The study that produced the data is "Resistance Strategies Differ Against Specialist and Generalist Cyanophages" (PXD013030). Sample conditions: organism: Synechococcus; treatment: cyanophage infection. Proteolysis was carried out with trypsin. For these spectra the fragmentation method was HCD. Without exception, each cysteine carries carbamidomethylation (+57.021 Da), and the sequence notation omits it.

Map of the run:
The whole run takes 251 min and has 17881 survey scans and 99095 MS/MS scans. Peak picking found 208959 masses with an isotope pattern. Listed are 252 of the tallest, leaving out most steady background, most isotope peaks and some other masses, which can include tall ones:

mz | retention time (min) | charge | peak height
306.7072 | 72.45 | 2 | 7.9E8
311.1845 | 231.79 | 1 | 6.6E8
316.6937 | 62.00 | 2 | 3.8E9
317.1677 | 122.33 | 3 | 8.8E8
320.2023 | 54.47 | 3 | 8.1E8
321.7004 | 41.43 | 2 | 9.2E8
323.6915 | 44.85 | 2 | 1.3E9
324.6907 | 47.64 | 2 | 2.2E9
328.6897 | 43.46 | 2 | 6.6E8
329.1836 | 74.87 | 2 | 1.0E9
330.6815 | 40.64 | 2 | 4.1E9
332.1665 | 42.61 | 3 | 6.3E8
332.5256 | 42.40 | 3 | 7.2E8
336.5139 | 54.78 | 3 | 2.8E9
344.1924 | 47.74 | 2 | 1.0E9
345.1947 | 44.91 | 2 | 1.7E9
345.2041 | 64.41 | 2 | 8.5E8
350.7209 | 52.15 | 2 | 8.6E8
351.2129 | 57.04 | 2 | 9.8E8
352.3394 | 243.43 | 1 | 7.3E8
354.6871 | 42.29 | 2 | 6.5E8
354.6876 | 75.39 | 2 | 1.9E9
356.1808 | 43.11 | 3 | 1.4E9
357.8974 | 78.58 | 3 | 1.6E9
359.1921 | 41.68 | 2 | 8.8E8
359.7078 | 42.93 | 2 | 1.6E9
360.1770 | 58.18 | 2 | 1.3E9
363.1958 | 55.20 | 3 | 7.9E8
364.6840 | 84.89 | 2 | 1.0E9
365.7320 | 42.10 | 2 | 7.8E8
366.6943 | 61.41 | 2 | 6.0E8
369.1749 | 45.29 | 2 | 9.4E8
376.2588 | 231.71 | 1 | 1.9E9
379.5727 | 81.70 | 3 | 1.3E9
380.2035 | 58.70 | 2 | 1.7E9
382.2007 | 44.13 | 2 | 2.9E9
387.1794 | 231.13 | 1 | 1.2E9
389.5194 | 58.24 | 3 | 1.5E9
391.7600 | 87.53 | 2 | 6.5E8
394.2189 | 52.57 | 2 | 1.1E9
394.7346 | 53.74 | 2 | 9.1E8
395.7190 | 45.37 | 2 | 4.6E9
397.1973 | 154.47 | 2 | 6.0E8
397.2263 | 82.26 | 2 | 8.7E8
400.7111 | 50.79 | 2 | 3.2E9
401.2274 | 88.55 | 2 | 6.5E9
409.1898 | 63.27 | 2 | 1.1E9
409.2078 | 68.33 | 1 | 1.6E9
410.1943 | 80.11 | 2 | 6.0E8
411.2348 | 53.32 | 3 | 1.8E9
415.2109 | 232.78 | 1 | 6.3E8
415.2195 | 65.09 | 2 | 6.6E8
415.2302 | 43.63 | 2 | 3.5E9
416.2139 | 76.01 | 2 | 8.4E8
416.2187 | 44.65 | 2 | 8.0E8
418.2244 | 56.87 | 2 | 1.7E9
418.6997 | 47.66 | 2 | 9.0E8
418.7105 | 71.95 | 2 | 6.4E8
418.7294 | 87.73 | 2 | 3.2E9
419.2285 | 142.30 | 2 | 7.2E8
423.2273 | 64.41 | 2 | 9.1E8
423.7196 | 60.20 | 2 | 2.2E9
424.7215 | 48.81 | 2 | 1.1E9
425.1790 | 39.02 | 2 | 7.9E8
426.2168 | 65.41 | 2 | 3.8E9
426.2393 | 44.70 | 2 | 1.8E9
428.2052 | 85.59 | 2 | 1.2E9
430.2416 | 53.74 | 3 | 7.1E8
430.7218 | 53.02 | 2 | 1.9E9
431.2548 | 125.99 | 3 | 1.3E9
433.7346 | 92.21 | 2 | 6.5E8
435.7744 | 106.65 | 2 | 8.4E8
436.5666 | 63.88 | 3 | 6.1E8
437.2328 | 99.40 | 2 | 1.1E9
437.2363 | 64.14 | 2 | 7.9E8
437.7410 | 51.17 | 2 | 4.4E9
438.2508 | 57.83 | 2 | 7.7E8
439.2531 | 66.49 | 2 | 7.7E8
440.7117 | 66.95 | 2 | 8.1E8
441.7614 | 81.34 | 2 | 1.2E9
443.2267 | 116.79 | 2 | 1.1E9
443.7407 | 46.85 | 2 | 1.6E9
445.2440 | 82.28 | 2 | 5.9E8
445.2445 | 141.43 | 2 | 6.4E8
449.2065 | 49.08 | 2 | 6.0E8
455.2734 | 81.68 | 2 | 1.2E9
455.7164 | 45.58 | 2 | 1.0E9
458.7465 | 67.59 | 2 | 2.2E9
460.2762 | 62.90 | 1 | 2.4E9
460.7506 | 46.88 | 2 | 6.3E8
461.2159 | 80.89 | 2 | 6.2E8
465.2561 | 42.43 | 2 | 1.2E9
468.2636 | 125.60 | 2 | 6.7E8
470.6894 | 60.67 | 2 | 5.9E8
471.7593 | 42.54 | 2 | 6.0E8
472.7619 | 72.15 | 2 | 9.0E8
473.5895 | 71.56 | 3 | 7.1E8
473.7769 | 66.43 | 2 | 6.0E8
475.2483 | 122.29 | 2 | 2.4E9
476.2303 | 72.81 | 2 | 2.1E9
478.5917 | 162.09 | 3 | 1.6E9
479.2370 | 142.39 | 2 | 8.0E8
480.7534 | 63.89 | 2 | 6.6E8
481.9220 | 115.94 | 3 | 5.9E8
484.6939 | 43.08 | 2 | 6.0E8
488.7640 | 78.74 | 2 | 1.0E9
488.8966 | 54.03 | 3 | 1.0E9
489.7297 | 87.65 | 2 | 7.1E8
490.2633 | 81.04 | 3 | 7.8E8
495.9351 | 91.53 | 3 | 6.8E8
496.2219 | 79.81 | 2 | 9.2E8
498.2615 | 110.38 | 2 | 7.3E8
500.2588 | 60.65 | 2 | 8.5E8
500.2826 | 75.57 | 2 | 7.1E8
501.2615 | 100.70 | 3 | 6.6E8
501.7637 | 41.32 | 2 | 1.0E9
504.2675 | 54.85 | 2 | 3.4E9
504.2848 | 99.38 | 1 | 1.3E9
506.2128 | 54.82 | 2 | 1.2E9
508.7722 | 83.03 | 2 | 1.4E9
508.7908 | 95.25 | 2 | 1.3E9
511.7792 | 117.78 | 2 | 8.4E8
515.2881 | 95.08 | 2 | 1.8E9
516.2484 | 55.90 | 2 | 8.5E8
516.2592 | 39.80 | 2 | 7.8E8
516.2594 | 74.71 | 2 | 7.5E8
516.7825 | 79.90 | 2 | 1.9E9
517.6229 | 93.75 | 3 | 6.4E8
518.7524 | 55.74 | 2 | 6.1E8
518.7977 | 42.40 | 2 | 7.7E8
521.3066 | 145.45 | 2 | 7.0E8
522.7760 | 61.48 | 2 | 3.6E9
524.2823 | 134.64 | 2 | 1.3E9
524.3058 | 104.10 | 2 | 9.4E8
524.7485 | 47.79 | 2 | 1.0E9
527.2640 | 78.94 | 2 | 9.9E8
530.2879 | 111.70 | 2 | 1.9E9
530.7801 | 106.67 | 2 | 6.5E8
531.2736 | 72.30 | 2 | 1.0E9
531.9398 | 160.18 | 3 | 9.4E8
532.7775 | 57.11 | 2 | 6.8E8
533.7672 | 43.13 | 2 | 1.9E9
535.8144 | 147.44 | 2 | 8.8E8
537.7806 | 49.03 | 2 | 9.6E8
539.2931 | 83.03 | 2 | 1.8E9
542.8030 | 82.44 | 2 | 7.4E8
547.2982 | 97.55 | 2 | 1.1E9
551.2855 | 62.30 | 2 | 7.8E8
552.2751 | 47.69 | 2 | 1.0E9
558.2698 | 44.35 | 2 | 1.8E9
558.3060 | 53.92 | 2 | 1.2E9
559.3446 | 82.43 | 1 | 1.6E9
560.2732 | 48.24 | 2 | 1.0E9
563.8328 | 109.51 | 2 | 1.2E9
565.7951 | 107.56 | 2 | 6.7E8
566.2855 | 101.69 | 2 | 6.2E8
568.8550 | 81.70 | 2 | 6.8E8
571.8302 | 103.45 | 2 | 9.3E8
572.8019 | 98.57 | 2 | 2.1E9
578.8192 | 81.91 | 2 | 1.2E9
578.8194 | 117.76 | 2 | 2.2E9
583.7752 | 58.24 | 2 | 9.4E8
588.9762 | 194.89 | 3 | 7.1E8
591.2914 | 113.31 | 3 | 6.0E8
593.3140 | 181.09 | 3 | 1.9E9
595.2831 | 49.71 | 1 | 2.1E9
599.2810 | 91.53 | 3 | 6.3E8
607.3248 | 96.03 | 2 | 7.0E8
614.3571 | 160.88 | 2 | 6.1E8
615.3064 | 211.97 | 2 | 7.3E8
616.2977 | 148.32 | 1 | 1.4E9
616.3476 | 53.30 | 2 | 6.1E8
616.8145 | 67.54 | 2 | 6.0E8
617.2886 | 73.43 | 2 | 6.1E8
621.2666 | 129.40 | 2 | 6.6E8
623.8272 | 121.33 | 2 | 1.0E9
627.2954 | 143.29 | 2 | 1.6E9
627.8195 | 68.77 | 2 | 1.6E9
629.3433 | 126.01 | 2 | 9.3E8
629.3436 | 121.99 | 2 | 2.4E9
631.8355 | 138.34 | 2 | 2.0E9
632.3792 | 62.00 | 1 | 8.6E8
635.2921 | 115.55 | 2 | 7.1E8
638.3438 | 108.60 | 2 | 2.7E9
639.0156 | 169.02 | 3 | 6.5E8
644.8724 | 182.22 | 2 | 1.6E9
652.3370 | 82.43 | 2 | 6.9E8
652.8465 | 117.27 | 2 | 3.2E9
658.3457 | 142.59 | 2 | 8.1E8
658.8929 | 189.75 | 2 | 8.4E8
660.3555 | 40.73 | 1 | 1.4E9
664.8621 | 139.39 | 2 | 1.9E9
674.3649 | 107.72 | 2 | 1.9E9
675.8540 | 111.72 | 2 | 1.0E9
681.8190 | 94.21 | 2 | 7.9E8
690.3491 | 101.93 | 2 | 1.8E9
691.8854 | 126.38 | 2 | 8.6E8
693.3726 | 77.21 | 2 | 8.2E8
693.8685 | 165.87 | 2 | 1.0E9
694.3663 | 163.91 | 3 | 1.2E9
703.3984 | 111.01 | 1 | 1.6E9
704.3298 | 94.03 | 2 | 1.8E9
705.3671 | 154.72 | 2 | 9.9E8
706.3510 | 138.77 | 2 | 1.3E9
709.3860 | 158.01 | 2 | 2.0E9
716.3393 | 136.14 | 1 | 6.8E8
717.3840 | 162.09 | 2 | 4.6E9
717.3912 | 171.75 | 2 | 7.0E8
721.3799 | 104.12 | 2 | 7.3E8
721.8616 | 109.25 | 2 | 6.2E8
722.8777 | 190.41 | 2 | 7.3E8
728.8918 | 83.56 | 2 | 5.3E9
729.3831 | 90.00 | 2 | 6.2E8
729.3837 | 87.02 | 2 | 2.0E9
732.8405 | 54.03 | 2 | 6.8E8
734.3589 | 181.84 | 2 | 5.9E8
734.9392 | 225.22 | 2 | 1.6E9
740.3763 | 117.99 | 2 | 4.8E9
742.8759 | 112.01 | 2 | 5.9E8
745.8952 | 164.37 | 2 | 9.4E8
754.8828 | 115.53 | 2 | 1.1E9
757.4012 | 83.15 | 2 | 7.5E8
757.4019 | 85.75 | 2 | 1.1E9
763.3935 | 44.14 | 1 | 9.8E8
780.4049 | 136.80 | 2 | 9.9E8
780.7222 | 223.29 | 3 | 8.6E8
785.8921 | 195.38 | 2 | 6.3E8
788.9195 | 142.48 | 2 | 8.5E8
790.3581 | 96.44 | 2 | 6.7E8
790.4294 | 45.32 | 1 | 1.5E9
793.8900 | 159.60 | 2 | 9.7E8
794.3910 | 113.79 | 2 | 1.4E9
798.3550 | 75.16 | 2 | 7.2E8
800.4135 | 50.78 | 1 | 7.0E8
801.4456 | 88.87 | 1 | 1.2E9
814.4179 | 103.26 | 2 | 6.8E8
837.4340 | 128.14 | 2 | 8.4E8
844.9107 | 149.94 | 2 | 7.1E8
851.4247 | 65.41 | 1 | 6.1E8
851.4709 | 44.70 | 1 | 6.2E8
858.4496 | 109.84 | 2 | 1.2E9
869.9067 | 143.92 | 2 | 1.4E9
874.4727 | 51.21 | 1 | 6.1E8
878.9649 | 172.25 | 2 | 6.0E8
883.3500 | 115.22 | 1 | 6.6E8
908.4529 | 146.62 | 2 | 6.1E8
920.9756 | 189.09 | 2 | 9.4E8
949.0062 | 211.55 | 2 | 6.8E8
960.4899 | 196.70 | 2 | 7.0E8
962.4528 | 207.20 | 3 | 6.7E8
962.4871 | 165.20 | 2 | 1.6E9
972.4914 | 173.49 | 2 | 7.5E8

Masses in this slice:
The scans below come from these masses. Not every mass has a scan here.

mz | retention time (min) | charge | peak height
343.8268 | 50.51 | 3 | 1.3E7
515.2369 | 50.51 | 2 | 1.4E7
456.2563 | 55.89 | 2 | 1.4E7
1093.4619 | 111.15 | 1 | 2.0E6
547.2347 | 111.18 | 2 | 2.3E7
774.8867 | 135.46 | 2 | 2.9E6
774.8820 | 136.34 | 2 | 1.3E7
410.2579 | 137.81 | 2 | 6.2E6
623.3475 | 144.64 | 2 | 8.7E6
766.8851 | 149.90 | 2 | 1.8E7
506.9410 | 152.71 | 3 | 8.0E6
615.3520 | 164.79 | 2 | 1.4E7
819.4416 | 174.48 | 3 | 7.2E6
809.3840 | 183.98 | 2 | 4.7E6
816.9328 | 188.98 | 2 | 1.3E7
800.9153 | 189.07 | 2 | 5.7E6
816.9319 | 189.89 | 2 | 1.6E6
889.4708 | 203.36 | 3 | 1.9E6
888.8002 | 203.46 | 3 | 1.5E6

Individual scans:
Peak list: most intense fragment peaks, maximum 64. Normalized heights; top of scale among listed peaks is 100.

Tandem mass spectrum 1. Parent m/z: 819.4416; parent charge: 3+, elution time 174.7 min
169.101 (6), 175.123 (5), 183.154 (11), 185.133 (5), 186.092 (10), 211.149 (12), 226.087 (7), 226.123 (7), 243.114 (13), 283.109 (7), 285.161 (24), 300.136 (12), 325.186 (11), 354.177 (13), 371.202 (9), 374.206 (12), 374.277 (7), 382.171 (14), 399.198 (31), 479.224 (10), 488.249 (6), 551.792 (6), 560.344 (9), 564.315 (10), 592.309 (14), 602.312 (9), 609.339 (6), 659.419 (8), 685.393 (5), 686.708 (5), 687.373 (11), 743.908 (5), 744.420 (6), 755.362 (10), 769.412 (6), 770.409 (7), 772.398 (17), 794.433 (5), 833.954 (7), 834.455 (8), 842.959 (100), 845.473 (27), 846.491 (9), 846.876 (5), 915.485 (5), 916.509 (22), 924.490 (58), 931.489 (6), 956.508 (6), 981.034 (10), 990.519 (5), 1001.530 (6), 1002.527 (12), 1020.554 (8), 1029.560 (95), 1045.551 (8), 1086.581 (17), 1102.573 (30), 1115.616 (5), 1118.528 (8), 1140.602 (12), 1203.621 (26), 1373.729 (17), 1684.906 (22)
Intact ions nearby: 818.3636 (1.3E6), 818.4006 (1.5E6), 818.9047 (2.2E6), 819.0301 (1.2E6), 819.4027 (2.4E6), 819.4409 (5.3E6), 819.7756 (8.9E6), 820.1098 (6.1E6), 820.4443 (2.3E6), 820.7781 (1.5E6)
Interpretation: VGQNPIYPTLGLTGEAGEVADKVK (prob. 0.99)
Peak annotations:
  374.277 y3
  560.344 y5
  845.473 y8
  916.509 y9
  1045.551 y10
  1102.573 y11
  551.792 y11²⁺
  1203.621 y12
  602.312 y12²⁺
  1373.729 y14
  687.373 y14²⁺
  743.908 y15²⁺
  794.433 y16²⁺
  1684.906 y17
  842.959 y17²⁺
  924.490 y18²⁺
  981.034 y19²⁺
  1029.560 y20²⁺
  1086.581 y21²⁺
  399.198 b4
  609.339 b6
  772.398 b7
  1140.602 b11
  833.954 y17-H2O²⁺
  915.485 y18-H2O²⁺
  1020.554 y20-H2O²⁺
  382.171 b4-NH3
  479.224 b5-NH3
  592.309 b6-NH3
  371.202 a4
  325.186 int NPI
  374.206 int PIY
  488.249 int NPIY
  685.393 int PIYPTL
  834.455 y17-H2O²⁺ M+1

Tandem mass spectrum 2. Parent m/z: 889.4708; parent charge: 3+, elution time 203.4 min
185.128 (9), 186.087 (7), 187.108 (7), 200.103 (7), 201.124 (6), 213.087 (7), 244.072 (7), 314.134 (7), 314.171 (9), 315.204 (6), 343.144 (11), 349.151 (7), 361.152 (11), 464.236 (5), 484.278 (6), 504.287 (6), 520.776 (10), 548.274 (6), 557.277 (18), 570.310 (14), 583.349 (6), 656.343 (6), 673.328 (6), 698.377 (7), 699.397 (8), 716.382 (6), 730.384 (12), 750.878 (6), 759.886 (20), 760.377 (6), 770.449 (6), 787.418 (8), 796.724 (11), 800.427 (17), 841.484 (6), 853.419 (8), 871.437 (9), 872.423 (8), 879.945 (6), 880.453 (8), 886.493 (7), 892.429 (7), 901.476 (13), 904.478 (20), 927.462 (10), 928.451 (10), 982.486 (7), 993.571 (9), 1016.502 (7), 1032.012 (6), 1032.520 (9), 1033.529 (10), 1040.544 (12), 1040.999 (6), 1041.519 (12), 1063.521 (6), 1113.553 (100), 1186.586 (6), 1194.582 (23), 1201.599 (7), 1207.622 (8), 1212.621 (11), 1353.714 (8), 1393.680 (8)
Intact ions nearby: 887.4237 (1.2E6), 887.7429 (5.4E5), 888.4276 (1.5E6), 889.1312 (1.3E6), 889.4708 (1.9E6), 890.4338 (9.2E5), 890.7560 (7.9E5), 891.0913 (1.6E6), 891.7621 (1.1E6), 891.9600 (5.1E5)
Interpretation: CTVPVVN[Deamidated]GVLVVDVVPDTPAESAGIR via the M+2 peak (prob. 0.90)
Peak annotations:
  800.427 y8
  901.476 y9
  1016.502 y10
  1113.553 y11
  1212.621 y12
  361.152 b3
  557.277 b5
  656.343 b6
  927.462 b9
  1040.544 b10
  1353.714 b13
  548.274 y11-H2O²⁺
  244.072 b2-H2O
  343.144 b3-H2O
  314.134 int PDT
  314.171 int VVN[Deamidated]

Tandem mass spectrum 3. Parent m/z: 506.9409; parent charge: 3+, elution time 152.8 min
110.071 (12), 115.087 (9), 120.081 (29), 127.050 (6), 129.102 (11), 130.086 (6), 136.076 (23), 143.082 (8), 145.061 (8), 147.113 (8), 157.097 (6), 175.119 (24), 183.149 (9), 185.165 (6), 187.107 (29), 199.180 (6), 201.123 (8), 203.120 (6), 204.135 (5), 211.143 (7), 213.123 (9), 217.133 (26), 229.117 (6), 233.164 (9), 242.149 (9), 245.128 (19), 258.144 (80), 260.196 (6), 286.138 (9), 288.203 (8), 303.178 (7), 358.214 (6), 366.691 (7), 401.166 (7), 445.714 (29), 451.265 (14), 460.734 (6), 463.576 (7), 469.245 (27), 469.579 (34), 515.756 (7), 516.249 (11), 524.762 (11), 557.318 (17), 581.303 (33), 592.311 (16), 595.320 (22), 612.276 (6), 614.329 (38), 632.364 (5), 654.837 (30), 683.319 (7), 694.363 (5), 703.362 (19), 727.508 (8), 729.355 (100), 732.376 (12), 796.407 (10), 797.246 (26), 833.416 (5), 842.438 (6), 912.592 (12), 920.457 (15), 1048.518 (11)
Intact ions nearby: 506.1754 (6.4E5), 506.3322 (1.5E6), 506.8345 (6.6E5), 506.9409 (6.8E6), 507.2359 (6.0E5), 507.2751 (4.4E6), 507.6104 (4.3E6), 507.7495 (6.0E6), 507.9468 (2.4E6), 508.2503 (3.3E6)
Interpretation: IPFLQSTHSFSVR (prob. 0.99)
Peak annotations:
  175.119 y1
  595.320 y5
  732.376 y6
  366.691 y6²⁺
  833.416 y7
  920.457 y8
  460.734 y8²⁺
  1048.518 y9
  524.762 y9²⁺
  581.303 y10²⁺
  654.837 y11²⁺
  703.362 y12²⁺
  469.245 y12³⁺
  211.143 b2
  358.214 b3
  515.756 y9-H2O²⁺
  516.249 y9-NH3²⁺
  694.363 y12-H2O²⁺
  183.149 a2
  110.071 imm(H)
  120.081 imm(F)
  469.579 y12³⁺ M+1

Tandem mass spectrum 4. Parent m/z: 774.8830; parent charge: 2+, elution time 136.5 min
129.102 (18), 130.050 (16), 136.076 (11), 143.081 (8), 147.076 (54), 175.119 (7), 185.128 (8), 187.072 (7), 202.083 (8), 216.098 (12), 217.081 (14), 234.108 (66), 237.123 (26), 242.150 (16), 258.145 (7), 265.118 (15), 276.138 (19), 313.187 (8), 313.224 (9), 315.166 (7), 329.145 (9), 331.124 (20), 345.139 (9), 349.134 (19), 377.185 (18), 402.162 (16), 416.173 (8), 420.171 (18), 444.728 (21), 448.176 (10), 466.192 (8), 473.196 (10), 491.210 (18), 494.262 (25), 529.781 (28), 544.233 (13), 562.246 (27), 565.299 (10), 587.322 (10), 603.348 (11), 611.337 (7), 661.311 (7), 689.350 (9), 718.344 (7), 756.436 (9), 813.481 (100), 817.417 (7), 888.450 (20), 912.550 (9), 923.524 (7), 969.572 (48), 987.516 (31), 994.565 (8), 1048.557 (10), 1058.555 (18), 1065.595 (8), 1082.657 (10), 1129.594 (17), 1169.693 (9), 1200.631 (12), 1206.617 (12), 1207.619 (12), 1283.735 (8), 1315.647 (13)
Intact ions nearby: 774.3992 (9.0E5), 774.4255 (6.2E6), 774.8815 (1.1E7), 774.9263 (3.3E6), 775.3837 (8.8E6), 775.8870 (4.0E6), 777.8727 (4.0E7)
Interpretation: M[Oxidation]KTPLTEAVAAADSQ (prob. 0.99)
Peak annotations:
  147.076 y1
  234.108 y2
  349.134 y3
  420.171 y4
  491.210 y5
  562.246 y6
  661.311 y7
  276.138 b2
  377.185 b3
  587.322 b5
  817.417 b7
  888.450 b8
  444.728 b8²⁺
  987.516 b9
  494.262 b9²⁺
  1058.555 b10
  529.781 b10²⁺
  1129.594 b11
  565.299 b11²⁺
  1200.631 b12
  1315.647 b13
  130.050 y1-NH3
  216.098 y2-H2O
  217.081 y2-NH3
  331.124 y3-H2O
  402.162 y4-H2O
  473.196 y5-H2O
  544.233 y6-H2O
  313.187 b3-CH4SO
  923.524 b9-CH4SO
  1065.595 b11-CH4SO
  143.081 int AA
  187.072 int AD
  242.150 int AVA
  329.145 int AAAD
  345.139 int AADS
  611.337 int PLTEAV

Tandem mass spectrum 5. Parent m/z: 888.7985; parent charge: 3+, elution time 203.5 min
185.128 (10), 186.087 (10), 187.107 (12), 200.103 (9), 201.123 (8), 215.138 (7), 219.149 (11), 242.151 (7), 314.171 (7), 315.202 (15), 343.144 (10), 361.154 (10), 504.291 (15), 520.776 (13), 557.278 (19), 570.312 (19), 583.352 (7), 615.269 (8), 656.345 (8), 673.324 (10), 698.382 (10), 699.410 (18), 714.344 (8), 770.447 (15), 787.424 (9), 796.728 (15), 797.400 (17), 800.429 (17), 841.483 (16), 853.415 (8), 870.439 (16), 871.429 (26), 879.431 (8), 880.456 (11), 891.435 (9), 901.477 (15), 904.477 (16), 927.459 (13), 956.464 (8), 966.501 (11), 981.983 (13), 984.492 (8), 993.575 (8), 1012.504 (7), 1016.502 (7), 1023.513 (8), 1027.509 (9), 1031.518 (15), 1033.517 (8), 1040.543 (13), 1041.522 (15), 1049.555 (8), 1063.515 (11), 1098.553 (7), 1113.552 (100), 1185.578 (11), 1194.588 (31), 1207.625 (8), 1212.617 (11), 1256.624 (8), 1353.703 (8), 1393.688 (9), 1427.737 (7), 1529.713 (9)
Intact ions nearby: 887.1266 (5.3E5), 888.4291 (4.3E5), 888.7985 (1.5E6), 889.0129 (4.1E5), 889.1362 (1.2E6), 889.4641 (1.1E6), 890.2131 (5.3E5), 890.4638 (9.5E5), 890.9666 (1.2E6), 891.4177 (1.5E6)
Interpretation: CTVPVVN[Deamidated]GVLVVDVVPDTPAESAGIR (prob. 0.85)
Peak annotations:
  800.429 y8
  901.477 y9
  1016.502 y10
  1113.552 y11
  1212.617 y12
  361.154 b3
  557.278 b5
  656.345 b6
  927.459 b9
  1040.543 b10
  1353.703 b13
  343.144 b3-H2O
  1023.513 b10-NH3
  242.151 int AGI
  314.171 int VVN[Deamidated]

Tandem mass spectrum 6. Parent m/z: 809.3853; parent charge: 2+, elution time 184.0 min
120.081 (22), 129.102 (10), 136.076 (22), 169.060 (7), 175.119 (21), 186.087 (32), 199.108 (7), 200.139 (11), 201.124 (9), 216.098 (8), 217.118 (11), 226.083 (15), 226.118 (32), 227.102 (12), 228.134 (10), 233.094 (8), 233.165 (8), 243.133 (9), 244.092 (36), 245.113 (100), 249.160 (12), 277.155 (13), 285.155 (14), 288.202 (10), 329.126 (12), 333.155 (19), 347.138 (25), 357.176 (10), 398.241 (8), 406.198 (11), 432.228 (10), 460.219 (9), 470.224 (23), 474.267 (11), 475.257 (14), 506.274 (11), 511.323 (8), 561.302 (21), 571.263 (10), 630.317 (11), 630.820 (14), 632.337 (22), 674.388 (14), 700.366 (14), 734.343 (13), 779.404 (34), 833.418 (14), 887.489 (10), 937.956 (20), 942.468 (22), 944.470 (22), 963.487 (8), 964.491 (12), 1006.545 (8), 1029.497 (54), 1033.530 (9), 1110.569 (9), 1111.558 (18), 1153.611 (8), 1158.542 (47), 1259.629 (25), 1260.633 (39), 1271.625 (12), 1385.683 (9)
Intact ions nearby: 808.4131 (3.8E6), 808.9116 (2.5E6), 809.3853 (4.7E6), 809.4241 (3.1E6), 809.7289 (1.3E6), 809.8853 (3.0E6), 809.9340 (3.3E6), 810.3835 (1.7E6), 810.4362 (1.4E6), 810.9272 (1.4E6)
Interpretation: MTNLESYFASGELR (prob. 0.99)
Peak annotations:
  175.119 y1
  288.202 y2
  474.267 y4
  561.302 y5
  632.337 y6
  779.404 y7
  942.468 y8
  1029.497 y9
  1158.542 y10
  1271.625 y11
  233.094 b2
  347.138 b3
  460.219 b4
  329.126 b3-H2O
  432.228 a4
  216.098 int ASG
  357.176 int NLE
  120.081 imm(F)
  136.076 imm(Y)

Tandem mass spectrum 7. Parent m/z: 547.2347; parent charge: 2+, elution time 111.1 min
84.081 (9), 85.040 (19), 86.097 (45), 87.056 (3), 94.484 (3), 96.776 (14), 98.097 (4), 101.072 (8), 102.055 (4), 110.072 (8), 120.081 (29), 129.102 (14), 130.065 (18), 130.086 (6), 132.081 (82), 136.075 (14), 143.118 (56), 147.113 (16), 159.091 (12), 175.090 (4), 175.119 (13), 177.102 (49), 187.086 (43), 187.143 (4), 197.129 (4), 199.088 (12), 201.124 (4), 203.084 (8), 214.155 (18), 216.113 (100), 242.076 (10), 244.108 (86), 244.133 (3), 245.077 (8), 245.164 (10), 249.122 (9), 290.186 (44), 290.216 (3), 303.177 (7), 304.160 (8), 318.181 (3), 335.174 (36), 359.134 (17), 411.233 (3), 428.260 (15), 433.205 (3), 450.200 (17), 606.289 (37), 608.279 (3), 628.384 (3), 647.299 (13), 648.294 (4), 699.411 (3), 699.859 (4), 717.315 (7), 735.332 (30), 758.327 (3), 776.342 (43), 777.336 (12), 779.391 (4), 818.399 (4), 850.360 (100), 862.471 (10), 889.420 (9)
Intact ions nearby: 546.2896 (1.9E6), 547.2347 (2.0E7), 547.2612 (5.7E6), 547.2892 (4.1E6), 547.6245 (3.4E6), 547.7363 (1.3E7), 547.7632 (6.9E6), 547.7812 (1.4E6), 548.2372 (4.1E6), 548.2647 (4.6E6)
Interpretation: GWDEGVDGMK (prob. 0.99)
Peak annotations:
  147.113 y1
  335.174 y3
  450.200 y4
  606.289 y6
  735.332 y7
  850.360 y8
  244.108 b2
  359.134 b3
  129.102 y1-H2O
  130.086 y1-NH3
  717.315 y7-H2O
  216.113 a2
  84.081 imm(K-NH3)
  102.055 imm(E)
  159.091 imm(W)

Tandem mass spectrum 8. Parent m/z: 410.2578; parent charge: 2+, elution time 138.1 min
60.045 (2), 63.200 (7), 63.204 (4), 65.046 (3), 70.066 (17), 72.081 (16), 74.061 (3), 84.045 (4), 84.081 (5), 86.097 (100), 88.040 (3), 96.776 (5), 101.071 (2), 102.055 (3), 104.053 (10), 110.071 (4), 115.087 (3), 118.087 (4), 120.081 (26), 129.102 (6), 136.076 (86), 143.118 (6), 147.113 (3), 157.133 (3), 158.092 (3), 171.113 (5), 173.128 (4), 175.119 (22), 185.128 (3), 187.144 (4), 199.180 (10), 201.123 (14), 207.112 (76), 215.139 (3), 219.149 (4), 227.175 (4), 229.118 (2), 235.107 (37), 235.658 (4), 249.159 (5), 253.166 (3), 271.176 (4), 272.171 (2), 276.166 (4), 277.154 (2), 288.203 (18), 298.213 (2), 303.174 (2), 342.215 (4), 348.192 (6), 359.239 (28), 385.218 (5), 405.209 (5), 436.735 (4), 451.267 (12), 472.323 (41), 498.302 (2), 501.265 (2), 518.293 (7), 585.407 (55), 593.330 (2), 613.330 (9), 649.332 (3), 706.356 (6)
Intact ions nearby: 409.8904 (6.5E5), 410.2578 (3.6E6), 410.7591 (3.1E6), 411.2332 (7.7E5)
Interpretation: AYLIALR (prob. 0.98)
Peak annotations:
  175.119 y1
  288.203 y2
  359.239 y3
  472.323 y4
  585.407 y5
  235.107 b2
  348.192 b3
  158.092 y1-NH3
  271.176 y2-NH3
  342.215 y3-NH3
  207.112 a2
  157.133 int IA-CO
  185.128 int IA
  199.180 int LI-CO
  227.175 int LI
  249.159 int YL-CO
  277.154 int YL
  298.213 int LIA
  86.097 imm(L/I)
  136.076 imm(Y)

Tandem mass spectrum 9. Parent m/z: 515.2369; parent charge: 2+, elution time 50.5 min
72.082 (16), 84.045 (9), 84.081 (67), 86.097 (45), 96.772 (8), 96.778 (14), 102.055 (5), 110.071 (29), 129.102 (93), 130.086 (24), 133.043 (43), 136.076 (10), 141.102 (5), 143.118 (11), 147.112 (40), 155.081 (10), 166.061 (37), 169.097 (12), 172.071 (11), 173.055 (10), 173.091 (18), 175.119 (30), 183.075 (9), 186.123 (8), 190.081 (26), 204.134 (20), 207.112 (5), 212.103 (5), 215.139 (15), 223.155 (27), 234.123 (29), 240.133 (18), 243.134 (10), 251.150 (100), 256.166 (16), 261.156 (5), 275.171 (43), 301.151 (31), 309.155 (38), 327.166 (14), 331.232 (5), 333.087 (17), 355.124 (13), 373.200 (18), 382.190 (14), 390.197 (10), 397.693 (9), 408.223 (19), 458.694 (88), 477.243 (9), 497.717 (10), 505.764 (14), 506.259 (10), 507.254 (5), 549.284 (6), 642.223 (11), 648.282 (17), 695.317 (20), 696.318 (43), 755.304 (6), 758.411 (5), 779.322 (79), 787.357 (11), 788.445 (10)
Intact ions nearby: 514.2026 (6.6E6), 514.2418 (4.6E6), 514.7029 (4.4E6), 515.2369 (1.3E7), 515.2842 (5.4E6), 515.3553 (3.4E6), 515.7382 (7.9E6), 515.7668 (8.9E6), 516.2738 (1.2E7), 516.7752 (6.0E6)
Interpretation: LHMEEDAGK (prob. 0.99)
Peak annotations:
  147.112 y1
  204.134 y2
  275.171 y3
  390.197 y4
  648.282 y6
  779.322 y7
  458.694 y8²⁺
  251.150 b2
  382.190 b3
  755.304 b6
  129.102 y1-H2O
  130.086 y1-NH3
  186.123 y2-H2O
  223.155 a2
  84.045 imm(E-H2O)
  84.081 imm(K-NH3)
  86.097 imm(L/I)
  102.055 imm(E)
  110.071 imm(H)

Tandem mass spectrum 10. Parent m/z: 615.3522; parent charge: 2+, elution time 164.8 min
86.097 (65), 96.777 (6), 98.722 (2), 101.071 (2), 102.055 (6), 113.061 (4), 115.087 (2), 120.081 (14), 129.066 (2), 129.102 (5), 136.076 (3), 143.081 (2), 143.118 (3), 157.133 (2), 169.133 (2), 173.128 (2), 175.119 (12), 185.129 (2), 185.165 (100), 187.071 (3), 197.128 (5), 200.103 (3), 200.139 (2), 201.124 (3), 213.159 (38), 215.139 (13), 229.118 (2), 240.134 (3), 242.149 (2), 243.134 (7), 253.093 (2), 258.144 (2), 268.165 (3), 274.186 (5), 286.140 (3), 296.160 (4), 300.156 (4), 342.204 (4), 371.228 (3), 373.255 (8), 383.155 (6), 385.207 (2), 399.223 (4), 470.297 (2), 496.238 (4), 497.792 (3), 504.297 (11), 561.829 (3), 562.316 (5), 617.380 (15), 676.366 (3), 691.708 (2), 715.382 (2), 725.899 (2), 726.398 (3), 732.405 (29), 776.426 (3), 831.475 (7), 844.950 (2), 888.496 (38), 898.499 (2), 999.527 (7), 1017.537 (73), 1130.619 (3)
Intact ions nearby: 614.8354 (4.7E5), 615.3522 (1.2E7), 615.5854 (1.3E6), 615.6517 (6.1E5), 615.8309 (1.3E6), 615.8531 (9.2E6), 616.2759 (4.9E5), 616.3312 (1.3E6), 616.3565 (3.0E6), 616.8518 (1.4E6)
Interpretation: VIEGVDLMVVR (prob. 0.99)
Peak annotations:
  175.119 y1
  274.186 y2
  373.255 y3
  504.297 y4
  617.380 y5
  732.405 y6
  831.475 y7
  888.496 y8
  1017.537 y9
  1130.619 y10
  213.159 b2
  342.204 b3
  399.223 b4
  726.398 b7
  715.382 y6-NH3
  999.527 y9-H2O
  185.165 a2
  371.228 a4
  187.071 int EG
  201.124 int DL-CO
  215.139 int IE-CO
  229.118 int DL
  243.134 int IE
  286.140 int EGV
  300.156 int IEG
  385.207 int GVDL
  86.097 imm(L/I)
  102.055 imm(E)

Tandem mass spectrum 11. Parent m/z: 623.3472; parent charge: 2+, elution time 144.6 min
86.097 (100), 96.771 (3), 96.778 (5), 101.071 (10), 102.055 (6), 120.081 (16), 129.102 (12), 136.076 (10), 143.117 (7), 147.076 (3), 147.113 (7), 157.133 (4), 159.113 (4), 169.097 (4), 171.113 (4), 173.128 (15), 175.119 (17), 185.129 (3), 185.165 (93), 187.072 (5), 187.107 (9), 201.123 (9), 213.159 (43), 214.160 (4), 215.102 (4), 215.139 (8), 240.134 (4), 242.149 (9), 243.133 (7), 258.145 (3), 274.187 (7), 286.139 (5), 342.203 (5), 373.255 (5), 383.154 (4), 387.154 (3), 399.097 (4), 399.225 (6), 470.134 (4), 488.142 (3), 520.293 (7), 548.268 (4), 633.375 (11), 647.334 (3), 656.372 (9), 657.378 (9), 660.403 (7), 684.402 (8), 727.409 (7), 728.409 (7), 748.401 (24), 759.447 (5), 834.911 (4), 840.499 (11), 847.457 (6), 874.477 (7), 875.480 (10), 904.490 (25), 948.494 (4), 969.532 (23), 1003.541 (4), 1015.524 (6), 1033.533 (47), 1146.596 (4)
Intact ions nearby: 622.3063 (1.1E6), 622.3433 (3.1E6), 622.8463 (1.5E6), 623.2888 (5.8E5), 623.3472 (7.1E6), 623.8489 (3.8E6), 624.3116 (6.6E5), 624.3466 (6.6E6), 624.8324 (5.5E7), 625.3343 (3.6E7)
Relative to scan 10, this peptide measures about 15.99 Da heavier. Recurring here: scan 10's b2, b3, b4, y1, y2 and y3. Moved by the same mass: scan 10's y4 to 520.293, y5 to 633.375, y6 to 748.401, y8 to 904.490, y9 to 1033.533.
Interpretation: VIEGVDLM[Oxidation]VVR (prob. 0.99)
Peak annotations:
  175.119 y1
  274.187 y2
  373.255 y3
  520.293 y4
  633.375 y5
  748.401 y6
  904.490 y8
  1033.533 y9
  213.159 b2
  342.203 b3
  399.225 b4
  684.402 y6-CH4SO
  969.532 y9-CH4SO
  1015.524 y9-H2O
  185.165 a2
  187.072 int EG
  187.107 int VD-CO
  215.102 int VD
  215.139 int IE-CO
  243.133 int IE
  286.139 int EGV
  86.097 imm(L/I)
  102.055 imm(E)

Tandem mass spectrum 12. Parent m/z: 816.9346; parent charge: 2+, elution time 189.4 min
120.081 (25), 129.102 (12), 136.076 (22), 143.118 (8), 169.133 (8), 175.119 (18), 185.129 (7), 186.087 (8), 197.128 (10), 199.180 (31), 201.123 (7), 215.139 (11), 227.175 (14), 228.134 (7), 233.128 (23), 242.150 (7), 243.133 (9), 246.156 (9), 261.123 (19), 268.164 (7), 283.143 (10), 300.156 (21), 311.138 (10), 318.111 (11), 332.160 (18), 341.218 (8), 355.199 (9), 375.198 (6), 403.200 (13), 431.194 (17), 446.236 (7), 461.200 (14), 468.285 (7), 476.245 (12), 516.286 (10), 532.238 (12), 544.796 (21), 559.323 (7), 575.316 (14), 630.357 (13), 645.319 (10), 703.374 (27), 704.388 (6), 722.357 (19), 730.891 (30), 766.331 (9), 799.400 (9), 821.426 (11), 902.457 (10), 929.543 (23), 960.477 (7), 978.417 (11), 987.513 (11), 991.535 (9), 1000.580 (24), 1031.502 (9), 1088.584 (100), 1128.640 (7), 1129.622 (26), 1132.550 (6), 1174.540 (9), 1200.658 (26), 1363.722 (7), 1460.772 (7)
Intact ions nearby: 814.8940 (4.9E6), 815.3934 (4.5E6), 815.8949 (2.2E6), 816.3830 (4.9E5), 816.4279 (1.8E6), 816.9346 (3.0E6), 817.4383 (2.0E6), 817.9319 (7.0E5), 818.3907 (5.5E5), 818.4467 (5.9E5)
Interpretation: ATPYAEALLQVTEAR (prob. 0.99)
Peak annotations:
  175.119 y1
  246.156 y2
  375.198 y3
  476.245 y4
  575.316 y5
  703.374 y6
  929.543 y8
  1000.580 y9
  1129.622 y10
  1200.658 y11
  1363.722 y12
  1460.772 y13
  730.891 y13²⁺
  799.400 b8-H2O
  242.150 a3
  332.160 int PYA
  341.218 int LQV
  461.200 int PYAE
  532.238 int PYAEA
  136.076 imm(Y)

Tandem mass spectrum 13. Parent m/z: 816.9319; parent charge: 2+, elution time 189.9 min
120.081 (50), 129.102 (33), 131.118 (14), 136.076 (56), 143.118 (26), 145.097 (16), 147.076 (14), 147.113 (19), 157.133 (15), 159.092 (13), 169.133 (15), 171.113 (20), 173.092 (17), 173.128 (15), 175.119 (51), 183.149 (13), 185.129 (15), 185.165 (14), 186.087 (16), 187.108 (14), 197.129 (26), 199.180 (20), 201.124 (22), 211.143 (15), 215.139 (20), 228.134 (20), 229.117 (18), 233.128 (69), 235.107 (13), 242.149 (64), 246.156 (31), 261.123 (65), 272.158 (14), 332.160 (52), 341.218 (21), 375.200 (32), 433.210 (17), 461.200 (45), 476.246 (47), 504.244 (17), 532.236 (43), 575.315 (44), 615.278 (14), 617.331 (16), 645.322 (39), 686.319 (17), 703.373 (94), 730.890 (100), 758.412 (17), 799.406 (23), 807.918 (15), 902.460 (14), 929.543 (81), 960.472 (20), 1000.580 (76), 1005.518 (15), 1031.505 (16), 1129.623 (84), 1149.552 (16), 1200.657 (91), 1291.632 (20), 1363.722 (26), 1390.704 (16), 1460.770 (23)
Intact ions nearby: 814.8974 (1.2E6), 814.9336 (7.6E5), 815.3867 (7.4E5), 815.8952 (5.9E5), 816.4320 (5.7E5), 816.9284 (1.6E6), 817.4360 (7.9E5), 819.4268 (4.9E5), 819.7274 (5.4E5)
Same precursor as scan 12 and at about the same time. The peaks in common include that scan's y6, y8, y9, y10, y11, y12, y13 and y13²⁺.
Interpretation: ATPYAEALLQVTEAR (prob. 0.99)
Peak annotations:
  175.119 y1
  246.156 y2
  375.200 y3
  476.246 y4
  575.315 y5
  703.373 y6
  929.543 y8
  1000.580 y9
  1129.623 y10
  1200.657 y11
  1363.722 y12
  1460.770 y13
  730.890 y13²⁺
  173.092 b2
  433.210 b4
  504.244 b5
  615.278 b6-H2O
  686.319 b7-H2O
  799.406 b8-H2O
  145.097 a2
  242.149 a3
  157.133 int AL-CO
  173.128 int VT-CO
  185.129 int AL
  201.124 int VT
  228.134 int QV
  233.128 int PY-CO
  235.107 int YA
  261.123 int PY
  332.160 int PYA
  341.218 int LQV
  461.200 int PYAE
  645.322 int PYAEAL
  136.076 imm(Y)

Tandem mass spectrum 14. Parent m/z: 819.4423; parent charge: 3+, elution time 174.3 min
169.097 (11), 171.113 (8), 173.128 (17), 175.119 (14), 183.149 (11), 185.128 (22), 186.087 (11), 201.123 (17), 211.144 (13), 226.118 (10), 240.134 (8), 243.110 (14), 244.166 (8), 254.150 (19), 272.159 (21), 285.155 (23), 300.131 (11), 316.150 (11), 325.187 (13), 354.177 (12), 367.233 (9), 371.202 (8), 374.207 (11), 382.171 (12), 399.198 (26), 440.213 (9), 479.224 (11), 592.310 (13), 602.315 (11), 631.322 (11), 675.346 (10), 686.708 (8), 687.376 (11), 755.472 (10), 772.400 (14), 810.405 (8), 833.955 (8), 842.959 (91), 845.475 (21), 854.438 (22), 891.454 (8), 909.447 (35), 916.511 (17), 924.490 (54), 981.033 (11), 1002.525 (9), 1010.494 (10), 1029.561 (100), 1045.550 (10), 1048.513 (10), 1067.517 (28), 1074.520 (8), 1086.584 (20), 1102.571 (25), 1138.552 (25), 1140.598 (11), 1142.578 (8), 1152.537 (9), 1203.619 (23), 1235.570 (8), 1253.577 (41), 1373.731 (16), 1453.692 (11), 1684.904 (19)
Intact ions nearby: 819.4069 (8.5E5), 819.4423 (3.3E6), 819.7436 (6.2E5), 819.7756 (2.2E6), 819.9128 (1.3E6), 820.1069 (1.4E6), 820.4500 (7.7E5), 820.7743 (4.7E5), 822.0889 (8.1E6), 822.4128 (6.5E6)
The same precursor as scan 1 and at about the same time. The peaks in common include scan 1's y14, y14²⁺, y17, y17²⁺, y18²⁺, y19²⁺, y20²⁺ and y21²⁺.
Interpretation: VGQNPIYPTLGLTGEAGEVADKVK (prob. 0.99)
Peak annotations:
  845.475 y8
  916.511 y9
  1045.550 y10
  1102.571 y11
  1203.619 y12
  602.315 y12²⁺
  1373.731 y14
  687.376 y14²⁺
  1684.904 y17
  842.959 y17²⁺
  924.490 y18²⁺
  981.033 y19²⁺
  1029.561 y20²⁺
  1086.584 y21²⁺
  285.155 b3
  399.198 b4
  772.400 b7
  1140.598 b11
  272.159 y5-NH3²⁺
  833.955 y17-H2O²⁺
  382.171 b4-NH3
  479.224 b5-NH3
  592.310 b6-NH3
  371.202 a4
  171.113 int LG
  183.149 int PI-CO
  186.087 int GQ
  211.144 int PI
  243.110 int QN
  300.131 int GQN
  325.187 int NPI
  374.207 int PIY

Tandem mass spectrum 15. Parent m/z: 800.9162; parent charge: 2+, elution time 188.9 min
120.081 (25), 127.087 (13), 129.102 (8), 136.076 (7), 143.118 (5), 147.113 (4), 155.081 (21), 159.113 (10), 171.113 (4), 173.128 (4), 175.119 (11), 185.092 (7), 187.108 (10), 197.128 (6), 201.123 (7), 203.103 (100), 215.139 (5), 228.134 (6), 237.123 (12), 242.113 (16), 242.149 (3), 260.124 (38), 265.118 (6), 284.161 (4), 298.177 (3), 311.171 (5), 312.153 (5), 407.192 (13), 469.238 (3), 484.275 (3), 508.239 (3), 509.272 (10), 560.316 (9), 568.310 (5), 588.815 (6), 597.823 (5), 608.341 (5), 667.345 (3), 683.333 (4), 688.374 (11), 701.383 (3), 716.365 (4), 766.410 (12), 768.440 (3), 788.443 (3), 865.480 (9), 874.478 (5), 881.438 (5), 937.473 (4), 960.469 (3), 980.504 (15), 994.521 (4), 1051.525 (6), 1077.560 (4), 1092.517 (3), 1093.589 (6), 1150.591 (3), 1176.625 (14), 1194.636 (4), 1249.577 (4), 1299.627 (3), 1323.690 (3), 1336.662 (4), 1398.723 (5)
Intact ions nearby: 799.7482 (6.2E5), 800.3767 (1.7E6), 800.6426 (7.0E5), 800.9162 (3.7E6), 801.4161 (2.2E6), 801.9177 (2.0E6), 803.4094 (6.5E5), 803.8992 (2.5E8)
Interpretation: VPTPNVSAVDLTFGPS (prob. 0.99)
Peak annotations:
  203.103 y2
  260.124 y3
  407.192 y4
  508.239 y5
  197.128 b2
  298.177 b3
  509.272 b5
  608.341 b6
  766.410 b8
  865.480 b9
  980.504 b10
  1093.589 b11
  1194.636 b12
  1398.723 b14
  185.092 y2-H2O
  242.113 y3-H2O
  1176.625 b12-H2O
  1323.690 b13-H2O
  127.087 int GP-CO
  143.118 int AV-CO
  155.081 int GP
  159.113 int VS-CO
  171.113 int AV
  187.108 int VS
  215.139 int LT
  311.171 int PNV
  469.238 int PNVSA
  568.310 int PNVSAV
  120.081 imm(F)

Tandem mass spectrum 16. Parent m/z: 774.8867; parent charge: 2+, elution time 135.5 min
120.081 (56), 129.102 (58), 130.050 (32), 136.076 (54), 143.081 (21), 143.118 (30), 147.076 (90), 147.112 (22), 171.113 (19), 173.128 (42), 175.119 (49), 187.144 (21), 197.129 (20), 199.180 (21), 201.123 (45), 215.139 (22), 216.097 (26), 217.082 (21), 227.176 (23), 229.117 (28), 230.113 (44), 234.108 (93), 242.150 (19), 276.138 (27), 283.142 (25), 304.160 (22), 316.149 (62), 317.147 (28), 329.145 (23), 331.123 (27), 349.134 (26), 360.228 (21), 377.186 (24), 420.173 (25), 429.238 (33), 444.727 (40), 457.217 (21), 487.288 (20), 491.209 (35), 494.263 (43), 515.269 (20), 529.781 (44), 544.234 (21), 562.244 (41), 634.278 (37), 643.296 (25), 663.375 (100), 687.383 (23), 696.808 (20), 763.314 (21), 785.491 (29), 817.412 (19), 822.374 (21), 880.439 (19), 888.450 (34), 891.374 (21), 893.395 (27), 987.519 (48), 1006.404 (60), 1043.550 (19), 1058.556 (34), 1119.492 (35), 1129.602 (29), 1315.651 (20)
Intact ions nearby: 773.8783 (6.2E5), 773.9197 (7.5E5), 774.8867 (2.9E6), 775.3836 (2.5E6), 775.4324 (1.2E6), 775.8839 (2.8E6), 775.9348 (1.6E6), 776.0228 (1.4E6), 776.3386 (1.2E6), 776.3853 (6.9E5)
Same precursor as scan 4. Recurring here: scan 4's b11, b13, y1, y2, y3, y4, y5 and y6.
Interpretation: M[Oxidation]KTPLTEAVAAADSQ (prob. 0.90)
Peak annotations:
  147.076 y1
  234.108 y2
  349.134 y3
  420.173 y4
  491.209 y5
  562.244 y6
  276.138 b2
  377.186 b3
  817.412 b7
  888.450 b8
  444.727 b8²⁺
  987.519 b9
  494.263 b9²⁺
  1058.556 b10
  529.781 b10²⁺
  1129.602 b11
  1315.651 b13
  130.050 y1-NH3
  216.097 y2-H2O
  217.082 y2-NH3
  331.123 y3-H2O
  544.234 y6-H2O
  242.150 int AVA
  329.145 int AAAD

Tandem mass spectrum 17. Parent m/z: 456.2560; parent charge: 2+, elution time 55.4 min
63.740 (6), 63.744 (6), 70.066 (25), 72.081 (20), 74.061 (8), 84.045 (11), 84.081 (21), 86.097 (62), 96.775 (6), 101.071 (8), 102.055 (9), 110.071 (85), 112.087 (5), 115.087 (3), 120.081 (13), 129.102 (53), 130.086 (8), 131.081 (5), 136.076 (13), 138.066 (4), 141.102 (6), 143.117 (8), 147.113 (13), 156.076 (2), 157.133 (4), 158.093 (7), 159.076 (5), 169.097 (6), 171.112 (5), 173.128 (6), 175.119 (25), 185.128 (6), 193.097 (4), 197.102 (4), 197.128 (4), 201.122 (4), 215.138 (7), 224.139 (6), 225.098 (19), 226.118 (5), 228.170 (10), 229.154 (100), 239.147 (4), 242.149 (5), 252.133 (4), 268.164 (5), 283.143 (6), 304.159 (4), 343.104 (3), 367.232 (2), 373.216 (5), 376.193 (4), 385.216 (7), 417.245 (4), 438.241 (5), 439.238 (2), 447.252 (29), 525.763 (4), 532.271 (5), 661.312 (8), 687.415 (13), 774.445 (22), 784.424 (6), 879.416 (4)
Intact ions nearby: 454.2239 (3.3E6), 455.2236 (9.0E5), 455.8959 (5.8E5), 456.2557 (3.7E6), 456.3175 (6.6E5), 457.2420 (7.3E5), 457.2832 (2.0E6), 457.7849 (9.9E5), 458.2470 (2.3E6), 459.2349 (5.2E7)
Interpretation: HSGGITAIR (prob. 0.90)
Peak annotations:
  175.119 y1
  687.415 y7
  774.445 y8
  225.098 b2
  158.093 y1-NH3
  197.102 a2
  447.252 precursor-H2O²⁺
  74.061 imm(T)
  86.097 imm(L/I)
  110.071 imm(H)
  112.087 imm(R-NH3)

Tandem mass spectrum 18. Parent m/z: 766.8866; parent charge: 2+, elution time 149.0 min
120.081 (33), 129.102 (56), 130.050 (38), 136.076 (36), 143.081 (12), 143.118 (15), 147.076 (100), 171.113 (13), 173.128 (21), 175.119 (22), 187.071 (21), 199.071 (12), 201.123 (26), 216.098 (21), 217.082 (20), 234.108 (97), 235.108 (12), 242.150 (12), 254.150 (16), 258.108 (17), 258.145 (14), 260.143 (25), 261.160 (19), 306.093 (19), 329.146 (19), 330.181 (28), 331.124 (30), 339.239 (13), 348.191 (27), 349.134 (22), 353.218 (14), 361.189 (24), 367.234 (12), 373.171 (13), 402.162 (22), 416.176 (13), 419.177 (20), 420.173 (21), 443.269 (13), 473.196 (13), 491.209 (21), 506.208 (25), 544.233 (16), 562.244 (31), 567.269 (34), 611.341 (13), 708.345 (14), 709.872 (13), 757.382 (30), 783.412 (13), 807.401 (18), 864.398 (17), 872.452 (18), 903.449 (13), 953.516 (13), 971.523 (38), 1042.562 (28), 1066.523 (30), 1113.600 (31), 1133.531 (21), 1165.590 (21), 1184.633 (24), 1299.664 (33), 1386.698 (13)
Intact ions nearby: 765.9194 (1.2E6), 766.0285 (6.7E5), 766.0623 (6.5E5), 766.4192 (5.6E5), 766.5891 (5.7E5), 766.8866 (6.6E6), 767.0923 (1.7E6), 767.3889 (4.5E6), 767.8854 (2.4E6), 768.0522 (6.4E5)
Compared with scan 4, the neutral mass is about 15.99 Da lighter. Recurring here: scan 4's y1, y2, y3, y4, y5 and y6. Shifted by that mass: that scan's b2 to 260.143, b3 to 361.189, b8 to 872.452, b9 to 971.523, b10 to 1042.562.
Interpretation: MKTPLTEAVAAADSQ (prob. 0.99)
Peak annotations:
  147.076 y1
  234.108 y2
  349.134 y3
  420.173 y4
  491.209 y5
  562.244 y6
  260.143 b2
  361.189 b3
  872.452 b8
  971.523 b9
  1042.562 b10
  1113.600 b11
  1184.633 b12
  1299.664 b13
  1386.698 b14
  130.050 y1-NH3
  216.098 y2-H2O
  217.082 y2-NH3
  331.124 y3-H2O
  402.162 y4-H2O
  473.196 y5-H2O
  544.233 y6-H2O
  783.412 b7-H2O
  953.516 b9-H2O
  143.081 int AA
  143.118 int AV-CO
  171.113 int AV
  187.071 int AD
  242.150 int AVA
  258.108 int AAD
  329.146 int AAAD
  611.341 int PLTEAV

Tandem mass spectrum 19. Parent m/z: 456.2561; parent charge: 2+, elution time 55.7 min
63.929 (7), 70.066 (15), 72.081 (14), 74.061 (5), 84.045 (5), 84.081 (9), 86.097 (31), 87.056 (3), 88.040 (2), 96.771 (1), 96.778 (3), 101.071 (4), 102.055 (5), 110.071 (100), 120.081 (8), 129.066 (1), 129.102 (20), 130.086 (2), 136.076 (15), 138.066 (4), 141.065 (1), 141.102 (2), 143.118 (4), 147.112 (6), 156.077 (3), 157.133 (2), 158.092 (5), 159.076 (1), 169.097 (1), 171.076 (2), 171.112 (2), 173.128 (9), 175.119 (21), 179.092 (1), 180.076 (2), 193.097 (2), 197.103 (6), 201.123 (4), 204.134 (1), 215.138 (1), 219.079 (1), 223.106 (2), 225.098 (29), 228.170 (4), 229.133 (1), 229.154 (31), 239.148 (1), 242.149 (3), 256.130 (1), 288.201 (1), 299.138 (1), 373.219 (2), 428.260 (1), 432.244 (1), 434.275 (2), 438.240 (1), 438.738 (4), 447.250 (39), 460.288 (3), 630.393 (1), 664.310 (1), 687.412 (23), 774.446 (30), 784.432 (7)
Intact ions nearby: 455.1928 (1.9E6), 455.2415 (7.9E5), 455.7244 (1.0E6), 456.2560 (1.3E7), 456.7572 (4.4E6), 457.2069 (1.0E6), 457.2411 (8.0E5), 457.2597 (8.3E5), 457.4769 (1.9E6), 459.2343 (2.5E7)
The same precursor as scan 17 and at about the same time. Recurring here: that scan's b2, y1, y7 and y8.
Interpretation: HSGGITAIR (prob. 0.99)
Peak annotations:
  175.119 y1
  288.201 y2
  460.288 y4
  630.393 y6
  687.412 y7
  774.446 y8
  225.098 b2
  158.092 y1-NH3
  197.103 a2
  447.250 precursor-H2O²⁺
  143.118 int GI-CO
  171.112 int GI
  215.138 int IT
  74.061 imm(T)
  86.097 imm(L/I)
  110.071 imm(H)

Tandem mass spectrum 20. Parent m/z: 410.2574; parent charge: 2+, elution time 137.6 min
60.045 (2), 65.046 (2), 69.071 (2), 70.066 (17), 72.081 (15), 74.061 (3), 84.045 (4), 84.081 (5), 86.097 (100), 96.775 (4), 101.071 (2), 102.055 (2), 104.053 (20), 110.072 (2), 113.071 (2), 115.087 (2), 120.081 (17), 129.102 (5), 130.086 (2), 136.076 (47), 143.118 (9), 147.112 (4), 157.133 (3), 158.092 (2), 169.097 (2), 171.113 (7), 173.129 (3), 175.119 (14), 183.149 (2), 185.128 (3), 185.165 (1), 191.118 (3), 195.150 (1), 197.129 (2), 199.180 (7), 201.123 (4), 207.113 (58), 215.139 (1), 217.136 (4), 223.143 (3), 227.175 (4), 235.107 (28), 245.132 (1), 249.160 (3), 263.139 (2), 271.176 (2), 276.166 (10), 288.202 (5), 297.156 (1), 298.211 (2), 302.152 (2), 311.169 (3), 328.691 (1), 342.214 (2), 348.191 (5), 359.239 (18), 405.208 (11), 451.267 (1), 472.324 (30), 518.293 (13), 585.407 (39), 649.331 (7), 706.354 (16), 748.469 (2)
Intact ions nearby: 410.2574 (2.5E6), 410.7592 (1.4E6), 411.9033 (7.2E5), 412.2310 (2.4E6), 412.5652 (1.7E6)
Same precursor as scan 8 and at about the same time. Recurring here: that scan's b2, b3, y1, y2, y3, y4 and y5.
Interpretation: AYLIALR (prob. 0.99)
Peak annotations:
  175.119 y1
  288.202 y2
  359.239 y3
  472.324 y4
  585.407 y5
  748.469 y6
  235.107 b2
  348.191 b3
  158.092 y1-NH3
  271.176 y2-NH3
  342.214 y3-NH3
  207.113 a2
  157.133 int IA-CO
  185.128 int IA
  199.180 int LI-CO
  227.175 int LI
  298.211 int LIA
  86.097 imm(L/I)
  136.076 imm(Y)

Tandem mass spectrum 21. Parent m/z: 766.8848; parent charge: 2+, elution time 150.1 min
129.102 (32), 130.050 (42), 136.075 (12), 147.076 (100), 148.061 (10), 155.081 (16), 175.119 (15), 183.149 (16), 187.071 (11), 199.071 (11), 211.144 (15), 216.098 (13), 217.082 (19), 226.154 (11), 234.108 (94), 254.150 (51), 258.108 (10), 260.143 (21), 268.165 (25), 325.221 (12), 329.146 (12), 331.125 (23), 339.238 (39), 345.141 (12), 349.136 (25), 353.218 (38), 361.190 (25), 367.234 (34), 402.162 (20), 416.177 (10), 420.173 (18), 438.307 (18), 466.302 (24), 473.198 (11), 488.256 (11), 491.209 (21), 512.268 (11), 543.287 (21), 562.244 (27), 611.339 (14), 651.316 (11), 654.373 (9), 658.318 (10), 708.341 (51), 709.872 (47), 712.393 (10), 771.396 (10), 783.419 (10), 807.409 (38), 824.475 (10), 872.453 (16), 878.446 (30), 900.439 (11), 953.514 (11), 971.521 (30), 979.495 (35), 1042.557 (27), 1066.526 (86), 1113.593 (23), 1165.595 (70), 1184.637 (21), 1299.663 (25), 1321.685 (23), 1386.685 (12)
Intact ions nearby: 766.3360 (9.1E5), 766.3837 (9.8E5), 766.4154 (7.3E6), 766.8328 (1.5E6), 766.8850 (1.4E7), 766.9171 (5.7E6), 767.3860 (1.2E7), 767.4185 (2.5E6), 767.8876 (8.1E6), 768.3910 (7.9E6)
The same precursor as scan 18. The peaks in common include that scan's b13, b14, y1, y2, y3, y4, y5 and y6.
Interpretation: MKTPLTEAVAAADSQ (prob. 0.99)
Peak annotations:
  147.076 y1
  234.108 y2
  349.136 y3
  420.173 y4
  491.209 y5
  562.244 y6
  260.143 b2
  361.190 b3
  872.453 b8
  971.521 b9
  1042.557 b10
  1113.593 b11
  1184.637 b12
  1299.663 b13
  1386.685 b14
  130.050 y1-NH3
  216.098 y2-H2O
  217.082 y2-NH3
  331.125 y3-H2O
  402.162 y4-H2O
  473.198 y5-H2O
  654.373 b6-H2O
  953.514 b9-H2O
  183.149 int PL-CO
  187.071 int AD
  211.144 int PL
  258.108 int AAD
  329.146 int AAAD
  345.141 int AADS
  512.268 int PLTEA
  611.339 int PLTEAV

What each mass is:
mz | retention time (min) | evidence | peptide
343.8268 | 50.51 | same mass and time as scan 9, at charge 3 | LHMEEDAGK
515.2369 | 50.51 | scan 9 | LHMEEDAGK
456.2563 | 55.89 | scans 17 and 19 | HSGGITAIR
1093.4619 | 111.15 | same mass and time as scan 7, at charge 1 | GWDEGVDGMK
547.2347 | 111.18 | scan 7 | GWDEGVDGMK
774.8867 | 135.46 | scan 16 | M[Oxidation]KTPLTEAVAAADSQ
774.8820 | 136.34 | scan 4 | M[Oxidation]KTPLTEAVAAADSQ
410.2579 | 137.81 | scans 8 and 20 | AYLIALR
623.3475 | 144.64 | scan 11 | VIEGVDLM[Oxidation]VVR
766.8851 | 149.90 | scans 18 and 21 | MKTPLTEAVAAADSQ
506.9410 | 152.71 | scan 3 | IPFLQSTHSFSVR
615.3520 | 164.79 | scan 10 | VIEGVDLMVVR
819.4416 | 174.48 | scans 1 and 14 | VGQNPIYPTLGLTGEAGEVADKVK
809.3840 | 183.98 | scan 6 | MTNLESYFASGELR
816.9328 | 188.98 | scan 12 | ATPYAEALLQVTEAR
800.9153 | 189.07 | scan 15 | VPTPNVSAVDLTFGPS
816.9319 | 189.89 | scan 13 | ATPYAEALLQVTEAR
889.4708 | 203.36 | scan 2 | CTVPVVN[Deamidated]GVLVVDVVPDTPAESAGIR via the M+2 peak
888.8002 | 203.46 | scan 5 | CTVPVVN[Deamidated]GVLVVDVVPDTPAESAGIR